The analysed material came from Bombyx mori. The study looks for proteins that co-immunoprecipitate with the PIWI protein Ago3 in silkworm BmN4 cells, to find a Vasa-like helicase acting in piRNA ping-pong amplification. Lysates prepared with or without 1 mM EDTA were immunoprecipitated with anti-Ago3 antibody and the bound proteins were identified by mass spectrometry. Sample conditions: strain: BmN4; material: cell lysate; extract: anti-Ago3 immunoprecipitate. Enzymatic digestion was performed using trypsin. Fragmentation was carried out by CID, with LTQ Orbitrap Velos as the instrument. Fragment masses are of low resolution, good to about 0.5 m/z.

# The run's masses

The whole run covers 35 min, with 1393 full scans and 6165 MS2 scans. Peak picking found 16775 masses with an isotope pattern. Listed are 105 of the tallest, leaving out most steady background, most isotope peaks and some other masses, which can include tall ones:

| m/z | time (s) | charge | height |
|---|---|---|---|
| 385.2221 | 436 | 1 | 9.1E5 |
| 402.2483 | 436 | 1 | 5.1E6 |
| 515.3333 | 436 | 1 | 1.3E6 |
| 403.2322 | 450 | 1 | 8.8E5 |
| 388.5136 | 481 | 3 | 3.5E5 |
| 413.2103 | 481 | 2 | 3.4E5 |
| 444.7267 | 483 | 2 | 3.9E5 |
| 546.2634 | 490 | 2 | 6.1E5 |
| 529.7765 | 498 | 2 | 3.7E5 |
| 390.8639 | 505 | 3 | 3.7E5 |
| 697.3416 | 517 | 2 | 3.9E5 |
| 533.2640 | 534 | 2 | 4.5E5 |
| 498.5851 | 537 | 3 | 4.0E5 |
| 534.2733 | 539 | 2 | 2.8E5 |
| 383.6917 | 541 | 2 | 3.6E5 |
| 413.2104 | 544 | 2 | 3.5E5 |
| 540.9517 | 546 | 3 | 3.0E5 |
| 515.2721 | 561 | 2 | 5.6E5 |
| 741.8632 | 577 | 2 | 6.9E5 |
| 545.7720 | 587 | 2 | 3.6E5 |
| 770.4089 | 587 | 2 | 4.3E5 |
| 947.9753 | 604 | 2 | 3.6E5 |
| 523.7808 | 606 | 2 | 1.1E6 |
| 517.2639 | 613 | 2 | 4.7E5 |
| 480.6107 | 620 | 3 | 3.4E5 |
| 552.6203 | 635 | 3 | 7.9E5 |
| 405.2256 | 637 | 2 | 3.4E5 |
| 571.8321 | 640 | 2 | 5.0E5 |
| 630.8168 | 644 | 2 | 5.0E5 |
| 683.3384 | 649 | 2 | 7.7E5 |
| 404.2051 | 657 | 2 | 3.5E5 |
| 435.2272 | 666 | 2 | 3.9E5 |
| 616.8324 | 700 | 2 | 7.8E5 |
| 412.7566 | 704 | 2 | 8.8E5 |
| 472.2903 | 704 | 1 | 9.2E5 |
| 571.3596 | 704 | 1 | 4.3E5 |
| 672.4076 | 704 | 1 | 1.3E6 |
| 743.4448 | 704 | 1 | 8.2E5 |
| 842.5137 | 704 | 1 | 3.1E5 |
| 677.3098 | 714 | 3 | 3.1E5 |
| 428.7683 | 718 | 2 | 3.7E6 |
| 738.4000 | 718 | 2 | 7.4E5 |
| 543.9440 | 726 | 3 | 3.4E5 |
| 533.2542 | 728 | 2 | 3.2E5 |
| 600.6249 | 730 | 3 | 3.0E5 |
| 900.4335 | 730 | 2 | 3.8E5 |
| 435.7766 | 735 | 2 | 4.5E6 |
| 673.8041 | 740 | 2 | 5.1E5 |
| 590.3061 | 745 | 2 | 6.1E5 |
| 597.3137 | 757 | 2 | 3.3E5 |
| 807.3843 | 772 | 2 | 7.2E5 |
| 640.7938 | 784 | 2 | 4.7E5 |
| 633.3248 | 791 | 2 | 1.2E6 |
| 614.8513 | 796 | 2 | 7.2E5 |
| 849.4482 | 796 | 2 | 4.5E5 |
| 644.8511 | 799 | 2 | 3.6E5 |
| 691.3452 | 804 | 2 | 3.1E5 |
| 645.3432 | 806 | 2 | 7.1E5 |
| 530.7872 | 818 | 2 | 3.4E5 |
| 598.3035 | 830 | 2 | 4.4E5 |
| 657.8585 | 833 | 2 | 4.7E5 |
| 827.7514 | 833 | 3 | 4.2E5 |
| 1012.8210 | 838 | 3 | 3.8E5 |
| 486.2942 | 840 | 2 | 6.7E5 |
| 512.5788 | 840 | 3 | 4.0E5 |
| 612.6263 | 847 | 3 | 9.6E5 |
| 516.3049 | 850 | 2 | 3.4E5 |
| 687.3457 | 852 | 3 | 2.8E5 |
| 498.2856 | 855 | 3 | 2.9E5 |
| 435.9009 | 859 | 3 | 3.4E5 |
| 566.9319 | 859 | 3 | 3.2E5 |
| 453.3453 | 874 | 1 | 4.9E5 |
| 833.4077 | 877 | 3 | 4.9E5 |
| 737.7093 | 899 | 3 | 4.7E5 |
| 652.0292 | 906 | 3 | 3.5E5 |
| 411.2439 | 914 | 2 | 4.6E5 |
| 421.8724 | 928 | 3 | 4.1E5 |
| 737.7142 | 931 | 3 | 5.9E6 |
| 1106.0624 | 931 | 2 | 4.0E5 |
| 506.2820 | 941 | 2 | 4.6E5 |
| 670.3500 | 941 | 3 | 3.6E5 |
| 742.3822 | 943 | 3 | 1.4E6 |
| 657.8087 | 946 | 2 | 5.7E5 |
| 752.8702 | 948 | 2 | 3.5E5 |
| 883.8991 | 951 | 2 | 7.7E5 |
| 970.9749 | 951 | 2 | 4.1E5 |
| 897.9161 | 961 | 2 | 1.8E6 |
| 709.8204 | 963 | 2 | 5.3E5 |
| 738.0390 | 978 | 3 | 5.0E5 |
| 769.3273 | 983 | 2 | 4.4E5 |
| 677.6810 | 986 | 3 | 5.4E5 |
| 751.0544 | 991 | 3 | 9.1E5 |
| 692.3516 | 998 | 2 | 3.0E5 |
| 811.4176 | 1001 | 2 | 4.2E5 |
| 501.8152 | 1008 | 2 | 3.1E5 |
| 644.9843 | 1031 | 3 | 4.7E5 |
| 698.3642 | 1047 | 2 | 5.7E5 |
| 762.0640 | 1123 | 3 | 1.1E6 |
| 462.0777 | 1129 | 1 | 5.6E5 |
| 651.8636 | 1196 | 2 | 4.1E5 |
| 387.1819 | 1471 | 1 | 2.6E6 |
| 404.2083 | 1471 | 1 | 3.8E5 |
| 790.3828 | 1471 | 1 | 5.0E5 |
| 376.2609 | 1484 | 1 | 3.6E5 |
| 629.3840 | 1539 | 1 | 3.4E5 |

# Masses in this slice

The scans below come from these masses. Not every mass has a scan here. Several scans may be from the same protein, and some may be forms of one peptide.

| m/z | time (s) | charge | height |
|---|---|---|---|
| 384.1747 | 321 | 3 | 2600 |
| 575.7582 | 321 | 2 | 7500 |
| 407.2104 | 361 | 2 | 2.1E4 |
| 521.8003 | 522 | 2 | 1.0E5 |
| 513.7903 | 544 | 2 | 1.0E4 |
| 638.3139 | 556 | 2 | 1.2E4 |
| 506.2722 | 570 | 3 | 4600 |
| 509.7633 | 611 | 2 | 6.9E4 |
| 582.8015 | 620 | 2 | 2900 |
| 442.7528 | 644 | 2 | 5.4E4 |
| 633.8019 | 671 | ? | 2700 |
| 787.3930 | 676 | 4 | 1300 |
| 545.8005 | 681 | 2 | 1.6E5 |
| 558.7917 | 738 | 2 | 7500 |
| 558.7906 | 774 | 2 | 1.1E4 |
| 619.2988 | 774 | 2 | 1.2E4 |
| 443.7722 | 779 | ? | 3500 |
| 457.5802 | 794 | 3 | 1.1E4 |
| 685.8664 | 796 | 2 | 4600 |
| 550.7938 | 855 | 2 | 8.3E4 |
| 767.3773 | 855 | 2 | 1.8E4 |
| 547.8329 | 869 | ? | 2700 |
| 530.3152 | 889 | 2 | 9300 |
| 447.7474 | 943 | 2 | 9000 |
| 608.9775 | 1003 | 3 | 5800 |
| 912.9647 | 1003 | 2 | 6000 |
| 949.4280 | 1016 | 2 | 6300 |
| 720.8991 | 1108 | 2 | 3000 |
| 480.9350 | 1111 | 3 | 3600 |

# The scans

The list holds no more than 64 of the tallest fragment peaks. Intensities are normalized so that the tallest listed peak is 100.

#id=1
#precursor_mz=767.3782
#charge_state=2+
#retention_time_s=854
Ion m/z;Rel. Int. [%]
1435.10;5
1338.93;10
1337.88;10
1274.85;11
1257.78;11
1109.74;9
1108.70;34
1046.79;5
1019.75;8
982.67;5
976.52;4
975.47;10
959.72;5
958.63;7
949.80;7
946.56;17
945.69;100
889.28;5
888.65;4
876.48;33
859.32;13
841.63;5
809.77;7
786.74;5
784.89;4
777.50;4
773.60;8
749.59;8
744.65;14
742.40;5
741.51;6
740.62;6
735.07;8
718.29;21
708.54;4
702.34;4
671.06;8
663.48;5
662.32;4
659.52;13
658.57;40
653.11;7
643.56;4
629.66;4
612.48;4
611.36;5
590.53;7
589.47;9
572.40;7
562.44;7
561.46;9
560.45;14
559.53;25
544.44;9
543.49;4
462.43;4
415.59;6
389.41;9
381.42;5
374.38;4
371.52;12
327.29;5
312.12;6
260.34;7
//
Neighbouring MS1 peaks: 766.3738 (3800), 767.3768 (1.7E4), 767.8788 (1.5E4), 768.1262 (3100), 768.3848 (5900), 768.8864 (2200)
First choice: VPDNYGDDVGLELK, 0.99
Fragment matches:
y2	260.34
y3	389.41
y5	559.53
b5-NH3	572.40
b5	589.47
y6	658.57
y6 iso1	659.52
y13++	718.29
y7	773.60
b8	876.48
y8	888.65
y9	945.69
y9 iso1	946.56
b9-NH3	958.63
b9-NH3 iso1	959.72
b9	975.47
b9 iso1	976.52
y10	1108.70
y10 iso1	1109.74
b12-NH3	1257.78
b12	1274.85
y12	1337.88
y12 iso1	1338.93

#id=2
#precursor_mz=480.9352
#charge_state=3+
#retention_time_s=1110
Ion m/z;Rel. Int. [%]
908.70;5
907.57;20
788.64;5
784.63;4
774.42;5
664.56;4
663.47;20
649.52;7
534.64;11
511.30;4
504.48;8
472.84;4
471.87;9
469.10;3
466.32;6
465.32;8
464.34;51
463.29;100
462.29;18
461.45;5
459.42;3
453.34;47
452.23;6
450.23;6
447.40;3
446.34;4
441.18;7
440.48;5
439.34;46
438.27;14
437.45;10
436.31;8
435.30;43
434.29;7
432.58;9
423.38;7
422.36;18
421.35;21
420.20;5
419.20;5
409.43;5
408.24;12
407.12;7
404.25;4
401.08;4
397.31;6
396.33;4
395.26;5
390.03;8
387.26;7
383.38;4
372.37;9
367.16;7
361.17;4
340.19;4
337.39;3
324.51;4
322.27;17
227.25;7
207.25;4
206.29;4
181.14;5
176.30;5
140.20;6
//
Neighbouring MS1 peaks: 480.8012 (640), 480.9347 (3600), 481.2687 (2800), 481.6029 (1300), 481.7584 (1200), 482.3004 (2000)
First choice: LLGHEVEEVLFR, 0.99
Fragment matches:
b2	227.25
y2	322.27
b7++	390.03
b4	421.35
y3	435.30
y3 iso1	436.31
y7-H2O++ or y11-H2O+++	437.45
y7++	446.34
b6	649.52
y5	663.47
b8	907.57
b8 iso1	908.70

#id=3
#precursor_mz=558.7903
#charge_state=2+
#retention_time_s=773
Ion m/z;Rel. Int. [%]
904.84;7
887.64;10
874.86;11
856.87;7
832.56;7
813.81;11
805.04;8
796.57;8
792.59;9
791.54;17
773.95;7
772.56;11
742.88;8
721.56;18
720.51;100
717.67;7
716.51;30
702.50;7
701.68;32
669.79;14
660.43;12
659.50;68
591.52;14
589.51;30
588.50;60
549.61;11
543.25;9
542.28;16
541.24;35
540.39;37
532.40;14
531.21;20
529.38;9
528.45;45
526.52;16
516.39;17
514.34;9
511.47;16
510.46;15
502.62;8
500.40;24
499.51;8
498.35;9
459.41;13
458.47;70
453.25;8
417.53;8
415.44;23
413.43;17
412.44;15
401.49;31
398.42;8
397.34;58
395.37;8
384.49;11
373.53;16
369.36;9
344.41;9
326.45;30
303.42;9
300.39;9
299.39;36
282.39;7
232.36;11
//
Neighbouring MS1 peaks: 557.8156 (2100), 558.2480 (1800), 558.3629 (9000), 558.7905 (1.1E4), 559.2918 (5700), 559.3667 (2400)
First choice: DPLAYVGPER, 0.99
Fragment matches:
b3	326.45
a4	369.36
b4	397.34
b4 iso1	398.42
y3	401.49
y4	458.47
y4 iso1	459.41
y5-NH3	540.39
b6	659.50
b6 iso1	660.43
b7	716.51
b7 iso1	717.67
y6	720.51
y6 iso1	721.56
y7	791.54
y7 iso1	792.59
b8-NH3	796.57
y8-NH3	887.64

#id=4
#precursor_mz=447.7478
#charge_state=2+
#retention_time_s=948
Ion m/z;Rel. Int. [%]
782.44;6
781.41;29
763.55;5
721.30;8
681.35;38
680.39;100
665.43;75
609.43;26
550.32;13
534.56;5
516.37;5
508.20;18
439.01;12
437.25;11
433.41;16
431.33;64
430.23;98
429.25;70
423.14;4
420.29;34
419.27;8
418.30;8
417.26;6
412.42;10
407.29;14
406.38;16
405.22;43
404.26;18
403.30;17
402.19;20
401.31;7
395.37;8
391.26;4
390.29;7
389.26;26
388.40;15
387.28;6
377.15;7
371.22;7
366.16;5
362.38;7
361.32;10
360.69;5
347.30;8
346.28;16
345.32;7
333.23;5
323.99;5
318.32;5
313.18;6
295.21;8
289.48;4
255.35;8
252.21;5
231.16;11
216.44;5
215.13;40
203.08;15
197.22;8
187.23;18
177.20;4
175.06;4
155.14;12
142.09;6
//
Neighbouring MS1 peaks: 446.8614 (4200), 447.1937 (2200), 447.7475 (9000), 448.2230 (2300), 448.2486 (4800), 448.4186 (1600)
First choice: ITATFWR, 0.99
Fragment matches:
y1	175.06
a2	187.23
b2-H2O	197.22
b2	215.13
y2	361.32
b4	387.28
precursor-H2O++	439.01
y3	508.20
b5-H2O	516.37
y4	609.43
y5	680.39
y5 iso1	681.35
y6	781.41
y6 iso1	782.44

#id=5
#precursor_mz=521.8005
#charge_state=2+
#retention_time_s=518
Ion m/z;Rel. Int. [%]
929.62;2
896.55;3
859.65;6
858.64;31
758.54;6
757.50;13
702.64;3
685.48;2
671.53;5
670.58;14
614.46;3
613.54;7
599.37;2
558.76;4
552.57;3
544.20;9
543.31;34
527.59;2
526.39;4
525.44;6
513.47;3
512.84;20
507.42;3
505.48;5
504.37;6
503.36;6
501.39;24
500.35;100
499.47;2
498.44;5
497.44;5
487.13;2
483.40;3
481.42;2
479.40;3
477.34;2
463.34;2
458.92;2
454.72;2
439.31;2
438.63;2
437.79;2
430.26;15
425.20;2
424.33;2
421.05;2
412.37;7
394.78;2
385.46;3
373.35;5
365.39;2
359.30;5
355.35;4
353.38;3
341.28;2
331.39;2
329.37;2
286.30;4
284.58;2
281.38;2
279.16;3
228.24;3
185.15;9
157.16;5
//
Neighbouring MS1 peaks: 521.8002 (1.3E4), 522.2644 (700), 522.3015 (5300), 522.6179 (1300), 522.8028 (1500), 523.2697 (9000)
First choice: IATSGIPQQK, 0.99
Fragment matches:
a2	157.16
b2	185.15
b3	286.30
b4-H2O	355.35
b4	373.35
b5-H2O	412.37
b5	430.26
y4-NH3	483.40
y4	500.35
y4 iso1	501.39
precursor-H2O++	512.84
b6-H2O	525.44
b6	543.31
b6 iso1	544.20
y5	613.54
y5 iso1	614.46
y6	670.58
y6 iso1	671.53
y7	757.50
y7 iso1	758.54
y8	858.64
y8 iso1	859.65
b9	896.55

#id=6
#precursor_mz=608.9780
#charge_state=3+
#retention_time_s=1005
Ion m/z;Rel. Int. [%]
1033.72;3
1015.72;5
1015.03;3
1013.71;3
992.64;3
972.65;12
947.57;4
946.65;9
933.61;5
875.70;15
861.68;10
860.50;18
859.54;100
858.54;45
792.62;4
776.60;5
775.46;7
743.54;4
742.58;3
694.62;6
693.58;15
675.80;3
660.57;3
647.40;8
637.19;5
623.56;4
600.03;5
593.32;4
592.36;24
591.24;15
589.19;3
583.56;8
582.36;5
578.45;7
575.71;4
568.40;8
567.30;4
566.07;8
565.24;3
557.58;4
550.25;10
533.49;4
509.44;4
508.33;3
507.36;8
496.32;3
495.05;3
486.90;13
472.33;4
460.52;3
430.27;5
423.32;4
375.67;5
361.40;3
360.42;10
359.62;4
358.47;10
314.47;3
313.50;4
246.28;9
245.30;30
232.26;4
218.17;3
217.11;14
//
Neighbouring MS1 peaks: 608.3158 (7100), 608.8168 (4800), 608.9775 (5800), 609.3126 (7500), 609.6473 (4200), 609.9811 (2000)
First choice: LYQEIEVASVDAFQGR, 0.99
Fragment matches:
y2	232.26
y3	360.42
y3 iso1	361.40
y4	507.36
y4 iso1	508.33
y5	578.45
b5	647.40
y6	693.58
y6 iso1	694.62
y7	792.62
b7-NH3	858.54
b7	875.70
b8	946.65
b8 iso1	947.57
b9	1033.72

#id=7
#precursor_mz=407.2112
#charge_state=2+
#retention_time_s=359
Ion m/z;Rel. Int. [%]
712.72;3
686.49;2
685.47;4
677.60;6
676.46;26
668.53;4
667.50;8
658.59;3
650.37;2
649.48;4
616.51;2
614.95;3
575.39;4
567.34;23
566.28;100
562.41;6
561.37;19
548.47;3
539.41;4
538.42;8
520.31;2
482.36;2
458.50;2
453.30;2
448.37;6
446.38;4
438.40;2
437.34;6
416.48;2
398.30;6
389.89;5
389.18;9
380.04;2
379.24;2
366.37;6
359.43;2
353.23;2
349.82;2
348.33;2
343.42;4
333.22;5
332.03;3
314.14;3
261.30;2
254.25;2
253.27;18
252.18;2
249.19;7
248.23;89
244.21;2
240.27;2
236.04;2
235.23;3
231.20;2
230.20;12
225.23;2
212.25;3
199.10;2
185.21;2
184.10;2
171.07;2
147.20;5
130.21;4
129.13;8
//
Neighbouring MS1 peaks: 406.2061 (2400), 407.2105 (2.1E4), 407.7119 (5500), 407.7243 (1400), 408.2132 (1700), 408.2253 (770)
First choice: HDIAETK, 0.99
Fragment matches:
y1-H2O	129.13
y1	147.20
y2-H2O	230.20
b2-H2O	235.23
y2	248.23
b2	253.27
b3	366.37
b4	437.34
b4 iso1	438.40
y4	448.37
a5	538.42
y5	561.37
y5 iso1	562.41
b5	566.28
b5 iso1	567.34
b6-H2O	649.48
b6	667.50
b6 iso1	668.53
y6	676.46
y6 iso1	677.60

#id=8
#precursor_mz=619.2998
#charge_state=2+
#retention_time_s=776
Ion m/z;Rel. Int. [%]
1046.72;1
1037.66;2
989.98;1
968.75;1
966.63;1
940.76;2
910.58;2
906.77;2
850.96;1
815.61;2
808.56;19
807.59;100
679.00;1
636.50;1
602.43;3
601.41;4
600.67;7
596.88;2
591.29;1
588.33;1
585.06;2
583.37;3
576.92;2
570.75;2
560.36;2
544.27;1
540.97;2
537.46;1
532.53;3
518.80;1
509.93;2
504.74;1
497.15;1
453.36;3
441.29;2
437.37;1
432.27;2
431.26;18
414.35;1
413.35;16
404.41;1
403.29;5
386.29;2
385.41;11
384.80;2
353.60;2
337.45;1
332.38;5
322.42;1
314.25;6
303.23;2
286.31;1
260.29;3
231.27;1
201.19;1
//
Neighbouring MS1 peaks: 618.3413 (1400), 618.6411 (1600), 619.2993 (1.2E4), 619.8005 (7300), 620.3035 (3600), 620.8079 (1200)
First choice: EAMVPGSIYDR, 0.98
Fragment matches:
b3-H2O	314.25
b3	332.38
a4	403.29
b4-H2O	413.35
b4-H2O iso1	414.35
b4	431.26
b4 iso1	432.27
y3	453.36
y7	807.59
y7 iso1	808.56
y8	906.77
y9	1037.66

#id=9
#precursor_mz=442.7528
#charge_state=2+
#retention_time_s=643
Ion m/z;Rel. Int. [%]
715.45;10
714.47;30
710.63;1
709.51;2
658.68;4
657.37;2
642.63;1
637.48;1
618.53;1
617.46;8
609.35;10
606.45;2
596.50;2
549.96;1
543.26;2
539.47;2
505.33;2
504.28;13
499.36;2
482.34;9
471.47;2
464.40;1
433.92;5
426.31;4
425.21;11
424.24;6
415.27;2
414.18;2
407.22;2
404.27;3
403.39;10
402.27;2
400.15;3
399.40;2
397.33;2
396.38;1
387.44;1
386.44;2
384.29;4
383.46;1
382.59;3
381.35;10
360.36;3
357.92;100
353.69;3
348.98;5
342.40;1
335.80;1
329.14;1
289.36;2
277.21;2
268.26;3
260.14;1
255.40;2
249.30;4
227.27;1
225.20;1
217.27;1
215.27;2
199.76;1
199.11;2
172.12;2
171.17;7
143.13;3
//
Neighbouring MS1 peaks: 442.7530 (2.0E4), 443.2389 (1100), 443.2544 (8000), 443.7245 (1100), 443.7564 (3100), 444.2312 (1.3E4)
First choice: GLPLTNNR, 0.99
Fragment matches:
a2	143.13
b2	171.17
b3	268.26
y2	289.36
y6++	357.92
b4	381.35
y3	403.39
y3 iso1	404.27
precursor-H2O++	433.92
b5	482.34
y4	504.28
y4 iso1	505.33
b6	596.50
y5	617.46
y5 iso1	618.53
y6	714.47
y6 iso1	715.45

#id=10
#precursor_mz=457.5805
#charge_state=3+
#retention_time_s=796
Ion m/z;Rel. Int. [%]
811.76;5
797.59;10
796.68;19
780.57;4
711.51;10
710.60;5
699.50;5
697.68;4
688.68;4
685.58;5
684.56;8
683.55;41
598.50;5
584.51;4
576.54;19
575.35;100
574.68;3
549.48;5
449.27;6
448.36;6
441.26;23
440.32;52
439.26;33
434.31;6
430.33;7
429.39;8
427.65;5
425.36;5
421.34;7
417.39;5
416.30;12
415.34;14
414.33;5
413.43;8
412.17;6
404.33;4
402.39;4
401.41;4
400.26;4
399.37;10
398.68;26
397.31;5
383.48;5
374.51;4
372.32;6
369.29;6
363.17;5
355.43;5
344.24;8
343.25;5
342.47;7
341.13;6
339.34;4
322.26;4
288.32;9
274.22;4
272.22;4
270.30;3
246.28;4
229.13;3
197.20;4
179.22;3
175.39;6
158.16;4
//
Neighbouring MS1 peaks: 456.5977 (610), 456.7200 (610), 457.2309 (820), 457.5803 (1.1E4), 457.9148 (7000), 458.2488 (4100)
First choice: NRDVVVIPGDMR, 0.90
Fragment matches:
y1	175.39
y2-H2O or y5++	288.32
b7++	398.68
y3	421.34
y5	575.35
y5 iso1	576.54
b5	584.51
b6	683.55
b6 iso1	684.56
b7	796.68
b7 iso1	797.59

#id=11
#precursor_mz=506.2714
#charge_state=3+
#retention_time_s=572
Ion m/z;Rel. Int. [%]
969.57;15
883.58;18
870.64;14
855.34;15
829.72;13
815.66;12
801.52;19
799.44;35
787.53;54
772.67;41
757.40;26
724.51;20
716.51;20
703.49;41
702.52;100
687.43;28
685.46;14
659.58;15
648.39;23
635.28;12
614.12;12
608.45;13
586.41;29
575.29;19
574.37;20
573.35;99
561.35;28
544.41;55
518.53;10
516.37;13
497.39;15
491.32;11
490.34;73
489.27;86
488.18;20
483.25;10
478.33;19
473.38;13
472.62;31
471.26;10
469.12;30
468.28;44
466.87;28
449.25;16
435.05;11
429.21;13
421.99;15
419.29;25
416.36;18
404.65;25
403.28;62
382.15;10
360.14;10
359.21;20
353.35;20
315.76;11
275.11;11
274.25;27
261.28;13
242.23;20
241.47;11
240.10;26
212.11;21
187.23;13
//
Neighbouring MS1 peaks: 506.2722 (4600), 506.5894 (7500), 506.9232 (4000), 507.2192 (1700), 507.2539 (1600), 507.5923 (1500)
First choice: LKESQTQEGIEVR, 0.99
Fragment matches:
b2	242.23
y2	274.25
y3	403.28
b8++	472.62
y4	516.37
y5	573.35
y5 iso1	574.37
b5	586.41
b6	687.43
y12++ or y6	702.52

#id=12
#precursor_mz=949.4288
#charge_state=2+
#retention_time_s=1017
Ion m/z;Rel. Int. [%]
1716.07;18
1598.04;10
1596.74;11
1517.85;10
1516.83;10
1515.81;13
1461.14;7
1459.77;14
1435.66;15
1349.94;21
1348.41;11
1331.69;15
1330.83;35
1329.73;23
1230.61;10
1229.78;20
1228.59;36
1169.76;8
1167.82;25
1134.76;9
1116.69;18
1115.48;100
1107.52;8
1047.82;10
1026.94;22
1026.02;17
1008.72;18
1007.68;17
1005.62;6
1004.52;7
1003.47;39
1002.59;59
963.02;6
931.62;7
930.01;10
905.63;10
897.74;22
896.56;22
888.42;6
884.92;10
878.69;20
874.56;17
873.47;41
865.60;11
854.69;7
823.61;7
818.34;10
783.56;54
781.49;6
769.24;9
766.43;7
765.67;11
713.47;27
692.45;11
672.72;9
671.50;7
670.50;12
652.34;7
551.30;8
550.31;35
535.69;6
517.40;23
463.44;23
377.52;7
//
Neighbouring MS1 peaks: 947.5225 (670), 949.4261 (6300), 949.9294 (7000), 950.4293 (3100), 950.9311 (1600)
First choice: DGPLGETLLEC[Carbamidomethyl]YSC[Carbamidomethyl]GAR, 0.99
Fragment matches:
y4	463.44
y5	550.31
b7-H2O	652.34
b7	670.50
b7 iso1	671.50
y6	713.47
b8	783.56
y15-H2O++	854.69
y7	873.47
y7 iso1	874.56
b9-H2O	878.69
b9	896.56
y8	1002.59
y8 iso1	1003.47
b10-H2O	1007.68
y9	1115.48
y10	1228.59
y10 iso1	1229.78
y11	1329.73
b12-H2O	1330.83
b12-H2O iso1	1331.69
b13	1435.66
y13	1515.81
y13 iso1	1516.83

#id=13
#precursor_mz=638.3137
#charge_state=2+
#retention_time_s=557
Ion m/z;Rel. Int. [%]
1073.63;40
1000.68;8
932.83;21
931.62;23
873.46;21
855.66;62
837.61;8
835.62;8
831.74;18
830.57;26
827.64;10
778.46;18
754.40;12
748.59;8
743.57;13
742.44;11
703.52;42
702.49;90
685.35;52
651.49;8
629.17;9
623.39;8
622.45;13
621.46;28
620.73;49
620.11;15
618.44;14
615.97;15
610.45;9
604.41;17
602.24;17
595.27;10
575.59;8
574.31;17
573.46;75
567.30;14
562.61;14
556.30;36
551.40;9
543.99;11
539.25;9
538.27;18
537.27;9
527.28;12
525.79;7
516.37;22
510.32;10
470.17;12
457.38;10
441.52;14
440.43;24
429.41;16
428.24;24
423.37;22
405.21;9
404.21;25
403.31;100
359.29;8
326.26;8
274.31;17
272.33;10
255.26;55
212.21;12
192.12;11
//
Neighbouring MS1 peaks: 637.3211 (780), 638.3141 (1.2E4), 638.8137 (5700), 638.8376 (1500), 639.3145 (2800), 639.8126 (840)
Against scan 11, the neutral mass is about 241.18 Da lighter. Shared peaks include scan 11's y2, y3, y4 and y5.
First choice: ESQTQEGIEVR, 0.99
Fragment matches:
y2	274.31
y3	403.31
y3 iso1	404.21
b4-H2O	428.24
y4	516.37
b5-H2O	556.30
y5	573.46
b6-H2O	685.35
y6	702.49
y6 iso1	703.52
b7-H2O	742.44
y7	830.57
b8	873.46
y8	931.62

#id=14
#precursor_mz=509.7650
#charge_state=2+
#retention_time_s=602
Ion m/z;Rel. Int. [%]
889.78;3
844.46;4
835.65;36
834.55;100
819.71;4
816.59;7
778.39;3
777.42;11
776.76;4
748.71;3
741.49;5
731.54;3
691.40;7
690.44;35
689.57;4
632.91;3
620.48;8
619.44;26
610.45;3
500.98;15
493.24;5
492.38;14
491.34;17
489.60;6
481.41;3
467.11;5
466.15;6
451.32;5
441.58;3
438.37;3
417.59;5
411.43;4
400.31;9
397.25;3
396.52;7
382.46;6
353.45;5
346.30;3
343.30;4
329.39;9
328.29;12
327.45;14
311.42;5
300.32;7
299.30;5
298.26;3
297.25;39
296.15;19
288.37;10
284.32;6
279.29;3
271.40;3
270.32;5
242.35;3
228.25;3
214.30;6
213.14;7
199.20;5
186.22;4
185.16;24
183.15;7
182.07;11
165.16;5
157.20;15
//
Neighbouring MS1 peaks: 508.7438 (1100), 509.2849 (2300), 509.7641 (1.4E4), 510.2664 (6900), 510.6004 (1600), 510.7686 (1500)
First choice: ALGSADSELR, 0.99
Fragment matches:
a2 or y1-H2O	157.20
b2	185.16
b3	242.35
y2-H2O	270.32
y2	288.37
b4-H2O	311.42
b5	400.31
precursor-H2O++	500.98
y5	619.44
y5 iso1	620.48
y6	690.44
y6 iso1	691.40
b8	731.54
y7	777.42
y7 iso1	778.39
y8	834.55
y8 iso1	835.65
b9	844.46

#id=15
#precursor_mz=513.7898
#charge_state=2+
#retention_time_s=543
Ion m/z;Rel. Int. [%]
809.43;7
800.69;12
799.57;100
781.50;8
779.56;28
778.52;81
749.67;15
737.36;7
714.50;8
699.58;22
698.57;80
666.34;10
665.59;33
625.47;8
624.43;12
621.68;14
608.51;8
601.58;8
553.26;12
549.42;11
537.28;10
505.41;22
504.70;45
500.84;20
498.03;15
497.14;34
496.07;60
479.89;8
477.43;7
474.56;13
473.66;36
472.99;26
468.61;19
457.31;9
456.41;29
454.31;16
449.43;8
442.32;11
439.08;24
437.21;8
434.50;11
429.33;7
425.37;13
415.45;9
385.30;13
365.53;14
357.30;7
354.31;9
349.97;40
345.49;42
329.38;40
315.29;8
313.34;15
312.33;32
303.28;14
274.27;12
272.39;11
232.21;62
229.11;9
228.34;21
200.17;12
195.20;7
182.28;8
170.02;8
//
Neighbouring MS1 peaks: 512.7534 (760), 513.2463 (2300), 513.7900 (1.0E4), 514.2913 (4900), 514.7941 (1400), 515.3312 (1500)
First choice: QVTPQQIGR, 0.99
Fragment matches:
a2	200.17
b2	228.34
y2	232.21
b3-NH3	312.33
b3	329.38
y3	345.49
y6++	349.97
y4-NH3	456.41
y4-NH3 iso1	457.31
y4	473.66
y4 iso1	474.56
precursor-H2O++	504.70
y5	601.58
y6	698.57
y6 iso1	699.58
y7	799.57
y7 iso1	800.69

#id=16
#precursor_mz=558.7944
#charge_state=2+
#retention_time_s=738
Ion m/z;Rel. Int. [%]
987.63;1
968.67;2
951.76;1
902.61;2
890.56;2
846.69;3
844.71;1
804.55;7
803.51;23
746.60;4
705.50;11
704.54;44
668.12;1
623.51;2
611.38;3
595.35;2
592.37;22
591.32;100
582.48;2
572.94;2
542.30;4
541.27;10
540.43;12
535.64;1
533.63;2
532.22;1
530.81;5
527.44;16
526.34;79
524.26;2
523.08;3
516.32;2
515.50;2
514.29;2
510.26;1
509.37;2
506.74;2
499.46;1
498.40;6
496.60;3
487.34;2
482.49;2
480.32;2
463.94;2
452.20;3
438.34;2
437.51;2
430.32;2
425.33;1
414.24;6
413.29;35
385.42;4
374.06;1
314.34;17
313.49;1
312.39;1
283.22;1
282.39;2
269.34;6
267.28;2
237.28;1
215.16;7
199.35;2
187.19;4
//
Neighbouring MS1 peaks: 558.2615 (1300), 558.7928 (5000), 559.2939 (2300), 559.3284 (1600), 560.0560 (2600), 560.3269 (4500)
First choice: DVVVIPGDM[Oxidation]R, 0.95
Fragment matches:
a2	187.19
b2	215.16
b3	314.34
a4	385.42
b4	413.29
b4 iso1	414.24
a5	498.40
b5	526.34
b5 iso1	527.44
y5	591.32
y5 iso1	592.37
y6	704.54
y6 iso1	705.50
y7	803.51
y7 iso1	804.55

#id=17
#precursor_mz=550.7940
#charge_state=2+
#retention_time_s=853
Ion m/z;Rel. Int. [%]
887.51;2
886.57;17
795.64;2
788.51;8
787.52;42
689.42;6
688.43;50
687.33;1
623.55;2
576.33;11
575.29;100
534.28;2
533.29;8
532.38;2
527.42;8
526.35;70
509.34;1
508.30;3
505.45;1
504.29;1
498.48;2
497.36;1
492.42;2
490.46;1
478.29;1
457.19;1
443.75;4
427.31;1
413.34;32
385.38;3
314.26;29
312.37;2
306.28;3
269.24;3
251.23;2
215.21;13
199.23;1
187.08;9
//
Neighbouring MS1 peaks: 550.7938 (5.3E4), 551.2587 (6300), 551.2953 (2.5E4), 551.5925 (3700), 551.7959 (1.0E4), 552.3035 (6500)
Compared with scan 16, this peptide measures about 16.00 Da lighter. Recurring here: that scan's b2, b3, b4 and b5. Shifted by that mass: that scan's y5 to 575.29, y6 to 688.43, y7 to 787.52.
First choice: DVVVIPGDMR, 0.99
Fragment matches:
a2	187.08
b2	215.21
y2	306.28
b3	314.26
b4	413.34
y8++	443.75
y4	478.29
b5-H2O	508.30
b5-H2O iso1	509.34
b5	526.35
b5 iso1	527.42
y5	575.29
y5 iso1	576.33
y6	688.43
y6 iso1	689.42
y7	787.52
y7 iso1	788.51
y8	886.57
y8 iso1	887.51

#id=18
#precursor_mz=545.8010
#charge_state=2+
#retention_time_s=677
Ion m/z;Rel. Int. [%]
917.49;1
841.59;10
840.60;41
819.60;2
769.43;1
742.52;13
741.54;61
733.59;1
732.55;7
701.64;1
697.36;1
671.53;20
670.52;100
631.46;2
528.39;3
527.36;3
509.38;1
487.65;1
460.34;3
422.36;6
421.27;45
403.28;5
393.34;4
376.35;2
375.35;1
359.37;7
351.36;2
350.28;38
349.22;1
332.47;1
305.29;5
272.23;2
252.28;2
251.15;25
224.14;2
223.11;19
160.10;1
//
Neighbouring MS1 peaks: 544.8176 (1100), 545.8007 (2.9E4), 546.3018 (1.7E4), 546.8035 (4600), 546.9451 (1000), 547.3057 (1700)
First choice: SYVAPITSPR, 0.99
Fragment matches:
a2	223.11
b2	251.15
y2	272.23
b3	350.28
b3 iso1	351.36
y3	359.37
a4	393.34
b4-H2O	403.28
b4	421.27
b4 iso1	422.36
y4	460.34
b6	631.46
y6	670.52
y6 iso1	671.53
b7	732.55
b7 iso1	733.59
y7	741.54
y7 iso1	742.52
y8	840.60
y8 iso1	841.59

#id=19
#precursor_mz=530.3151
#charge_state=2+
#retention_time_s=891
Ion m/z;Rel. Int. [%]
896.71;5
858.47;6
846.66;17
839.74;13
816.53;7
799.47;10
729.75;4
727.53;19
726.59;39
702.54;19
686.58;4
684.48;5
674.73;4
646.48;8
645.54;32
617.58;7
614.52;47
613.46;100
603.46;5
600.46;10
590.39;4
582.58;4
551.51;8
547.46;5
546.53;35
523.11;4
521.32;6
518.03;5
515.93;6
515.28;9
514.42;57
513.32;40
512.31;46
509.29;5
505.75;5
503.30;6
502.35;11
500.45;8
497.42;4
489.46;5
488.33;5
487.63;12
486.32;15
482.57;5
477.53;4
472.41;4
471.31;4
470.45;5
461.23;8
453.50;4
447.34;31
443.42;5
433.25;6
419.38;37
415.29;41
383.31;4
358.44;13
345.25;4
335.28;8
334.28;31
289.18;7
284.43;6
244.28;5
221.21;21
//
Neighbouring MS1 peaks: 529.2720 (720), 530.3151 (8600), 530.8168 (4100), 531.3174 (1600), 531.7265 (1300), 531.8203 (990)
First choice: YGLIVVGNPK, 0.99
Fragment matches:
b2	221.21
y2	244.28
b3	334.28
y3	358.44
y4	415.29
a4	419.38
b4	447.34
y5-NH3	497.42
y5	514.42
y5 iso1	515.28
b5	546.53
b5 iso1	547.46
y6	613.46
y6 iso1	614.52
b6	645.54
b6 iso1	646.48
b7-H2O	684.48
b7	702.54
y7	726.59
y7 iso1	727.53
b8-NH3	799.47
b8	816.53
y8	839.74
y9	896.71

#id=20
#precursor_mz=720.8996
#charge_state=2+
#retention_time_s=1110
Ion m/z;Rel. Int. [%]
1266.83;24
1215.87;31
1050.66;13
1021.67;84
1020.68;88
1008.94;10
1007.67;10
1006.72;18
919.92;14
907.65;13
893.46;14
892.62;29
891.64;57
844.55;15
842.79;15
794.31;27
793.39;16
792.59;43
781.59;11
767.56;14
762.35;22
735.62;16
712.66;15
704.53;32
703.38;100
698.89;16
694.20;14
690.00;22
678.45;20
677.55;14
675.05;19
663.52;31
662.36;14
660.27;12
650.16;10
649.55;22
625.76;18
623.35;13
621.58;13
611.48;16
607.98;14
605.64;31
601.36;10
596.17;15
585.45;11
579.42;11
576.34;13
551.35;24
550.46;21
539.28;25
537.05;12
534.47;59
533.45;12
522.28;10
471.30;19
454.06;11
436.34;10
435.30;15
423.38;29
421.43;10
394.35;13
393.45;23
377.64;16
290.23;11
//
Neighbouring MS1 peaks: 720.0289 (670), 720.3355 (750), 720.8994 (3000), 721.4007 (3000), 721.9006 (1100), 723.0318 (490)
The same neutral mass as scan 2, in a different charge state and at about the same time. Shared peaks include that scan's b4, b6, b8, y3 and y5.
First choice: LLGHEVEEVLFR, 0.99
Fragment matches:
a4	393.45
b4	421.43
y3	435.30
y4	534.47
b5	550.46
y9++	579.42
y10++	607.98
b6	649.55
y5	663.52
y6	792.59
y6 iso1	793.39
y7	891.64
y7 iso1	892.62
b8	907.65
b9	1006.72
b9 iso1	1007.67
y8	1020.68
b11	1266.83

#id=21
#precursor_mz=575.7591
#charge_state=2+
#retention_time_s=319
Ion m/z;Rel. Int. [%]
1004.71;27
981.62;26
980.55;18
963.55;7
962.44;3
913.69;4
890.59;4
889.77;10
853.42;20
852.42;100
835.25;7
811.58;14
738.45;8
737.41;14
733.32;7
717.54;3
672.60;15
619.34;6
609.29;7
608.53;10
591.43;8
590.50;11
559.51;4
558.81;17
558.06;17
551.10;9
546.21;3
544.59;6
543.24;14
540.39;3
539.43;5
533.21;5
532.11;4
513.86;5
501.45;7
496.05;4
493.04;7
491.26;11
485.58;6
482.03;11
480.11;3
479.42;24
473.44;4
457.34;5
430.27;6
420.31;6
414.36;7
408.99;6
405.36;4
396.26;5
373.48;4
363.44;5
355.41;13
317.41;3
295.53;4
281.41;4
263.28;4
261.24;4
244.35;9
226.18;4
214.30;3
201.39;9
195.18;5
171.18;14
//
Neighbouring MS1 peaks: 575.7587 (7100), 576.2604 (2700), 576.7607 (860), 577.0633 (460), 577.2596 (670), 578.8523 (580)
First choice: AVKDEEGC[Carbamidomethyl]DK, 0.99
Fragment matches:
b2	171.18
y2-H2O	244.35
b3-H2O	281.41
b4-H2O	396.26
y3-NH3	405.36
b4	414.36
y4	479.42
y8-H2O++	482.03
b5	543.24
y5	608.53
b6	672.60
y6	737.41
y6 iso1	738.45
y7	852.42
y7 iso1	853.42
y8-H2O	962.44
y8-NH3	963.55
y8	980.55
b9	1004.71

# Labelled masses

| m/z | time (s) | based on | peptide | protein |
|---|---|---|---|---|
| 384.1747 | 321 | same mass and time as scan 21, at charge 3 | AVKDEEGC[Carbamidomethyl]DK | Protein arginine N-methyltransferase (A0A8R1WIE9) |
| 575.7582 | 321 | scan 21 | AVKDEEGC[Carbamidomethyl]DK | Protein arginine N-methyltransferase (A0A8R1WIE9) |
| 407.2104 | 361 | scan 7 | HDIAETK | Protein arginine N-methyltransferase (A0A8R1WIE9) |
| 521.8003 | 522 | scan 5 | IATSGIPQQK | Protein arginine N-methyltransferase (A0A8R1WIE9) |
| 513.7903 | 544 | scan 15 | QVTPQQIGR | DNA helicase (A0A8R2AKE5) |
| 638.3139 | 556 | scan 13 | ESQTQEGIEVR | DNA helicase (A0A8R2AKE5) |
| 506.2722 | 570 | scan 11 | LKESQTQEGIEVR | DNA helicase (A0A8R2AKE5) |
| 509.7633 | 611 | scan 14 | ALGSADSELR | DNA helicase (A0A8R2AKE5) |
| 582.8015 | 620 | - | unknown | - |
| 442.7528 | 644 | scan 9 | GLPLTNNR | Protein arginine N-methyltransferase (A0A8R1WIE9) |
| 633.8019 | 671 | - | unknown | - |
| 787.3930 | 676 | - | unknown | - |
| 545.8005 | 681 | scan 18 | SYVAPITSPR | Protein arginine N-methyltransferase (A0A8R1WIE9) |
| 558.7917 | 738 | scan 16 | DVVVIPGDM[Oxidation]R | Protein arginine N-methyltransferase (A0A8R1WIE9) |
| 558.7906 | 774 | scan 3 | DPLAYVGPER | DNA helicase (A0A8R2AKE5) |
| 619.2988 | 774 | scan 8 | EAMVPGSIYDR | DNA helicase (A0A8R2AKE5) |
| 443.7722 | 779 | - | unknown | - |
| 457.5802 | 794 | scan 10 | NRDVVVIPGDMR | Protein arginine N-methyltransferase (A0A8R1WIE9) |
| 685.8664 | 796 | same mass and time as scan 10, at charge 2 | NRDVVVIPGDMR | Protein arginine N-methyltransferase (A0A8R1WIE9) |
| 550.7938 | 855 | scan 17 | DVVVIPGDMR | Protein arginine N-methyltransferase (A0A8R1WIE9) |
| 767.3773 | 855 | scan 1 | VPDNYGDDVGLELK | DNA helicase (A0A8R2AKE5) |
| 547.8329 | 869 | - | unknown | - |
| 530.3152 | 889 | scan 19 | YGLIVVGNPK | DNA helicase (A0A8R2AKE5) |
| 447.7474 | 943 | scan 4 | ITATFWR | Protein arginine N-methyltransferase (A0A8R1WIE9) |
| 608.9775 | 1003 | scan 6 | LYQEIEVASVDAFQGR | DNA helicase (A0A8R2AKE5) |
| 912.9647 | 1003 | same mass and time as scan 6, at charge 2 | LYQEIEVASVDAFQGR | DNA helicase (A0A8R2AKE5) |
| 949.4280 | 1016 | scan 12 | DGPLGETLLEC[Carbamidomethyl]YSC[Carbamidomethyl]GAR | DNA helicase (A0A8R2AKE5) |
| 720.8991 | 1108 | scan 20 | LLGHEVEEVLFR | DNA helicase (A0A8R2AKE5) |
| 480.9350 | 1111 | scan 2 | LLGHEVEEVLFR | DNA helicase (A0A8R2AKE5) |

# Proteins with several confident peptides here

- Scans 1, 2, 3, 6, 8, 11, 12, 13, 14, 15, 19 and 20: 11 peptides of DNA helicase (101738312, A0A8R2AKE5). These scans cover residues 153-169, 236-244, 300-312, 363-376, 425-436, 547-556, 798-813, 849-858, 920-930 and 936-945 of its 1032 residues.
- Scans 4, 5, 7, 9, 10, 16, 17, 18 and 21: 8 peptides of Protein arginine N-methyltransferase (A0A8R1WIE9). These scans cover residues 428-439, 488-497, 504-513, 529-535, 546-555, 560-567 and 632-638 of its 672 residues.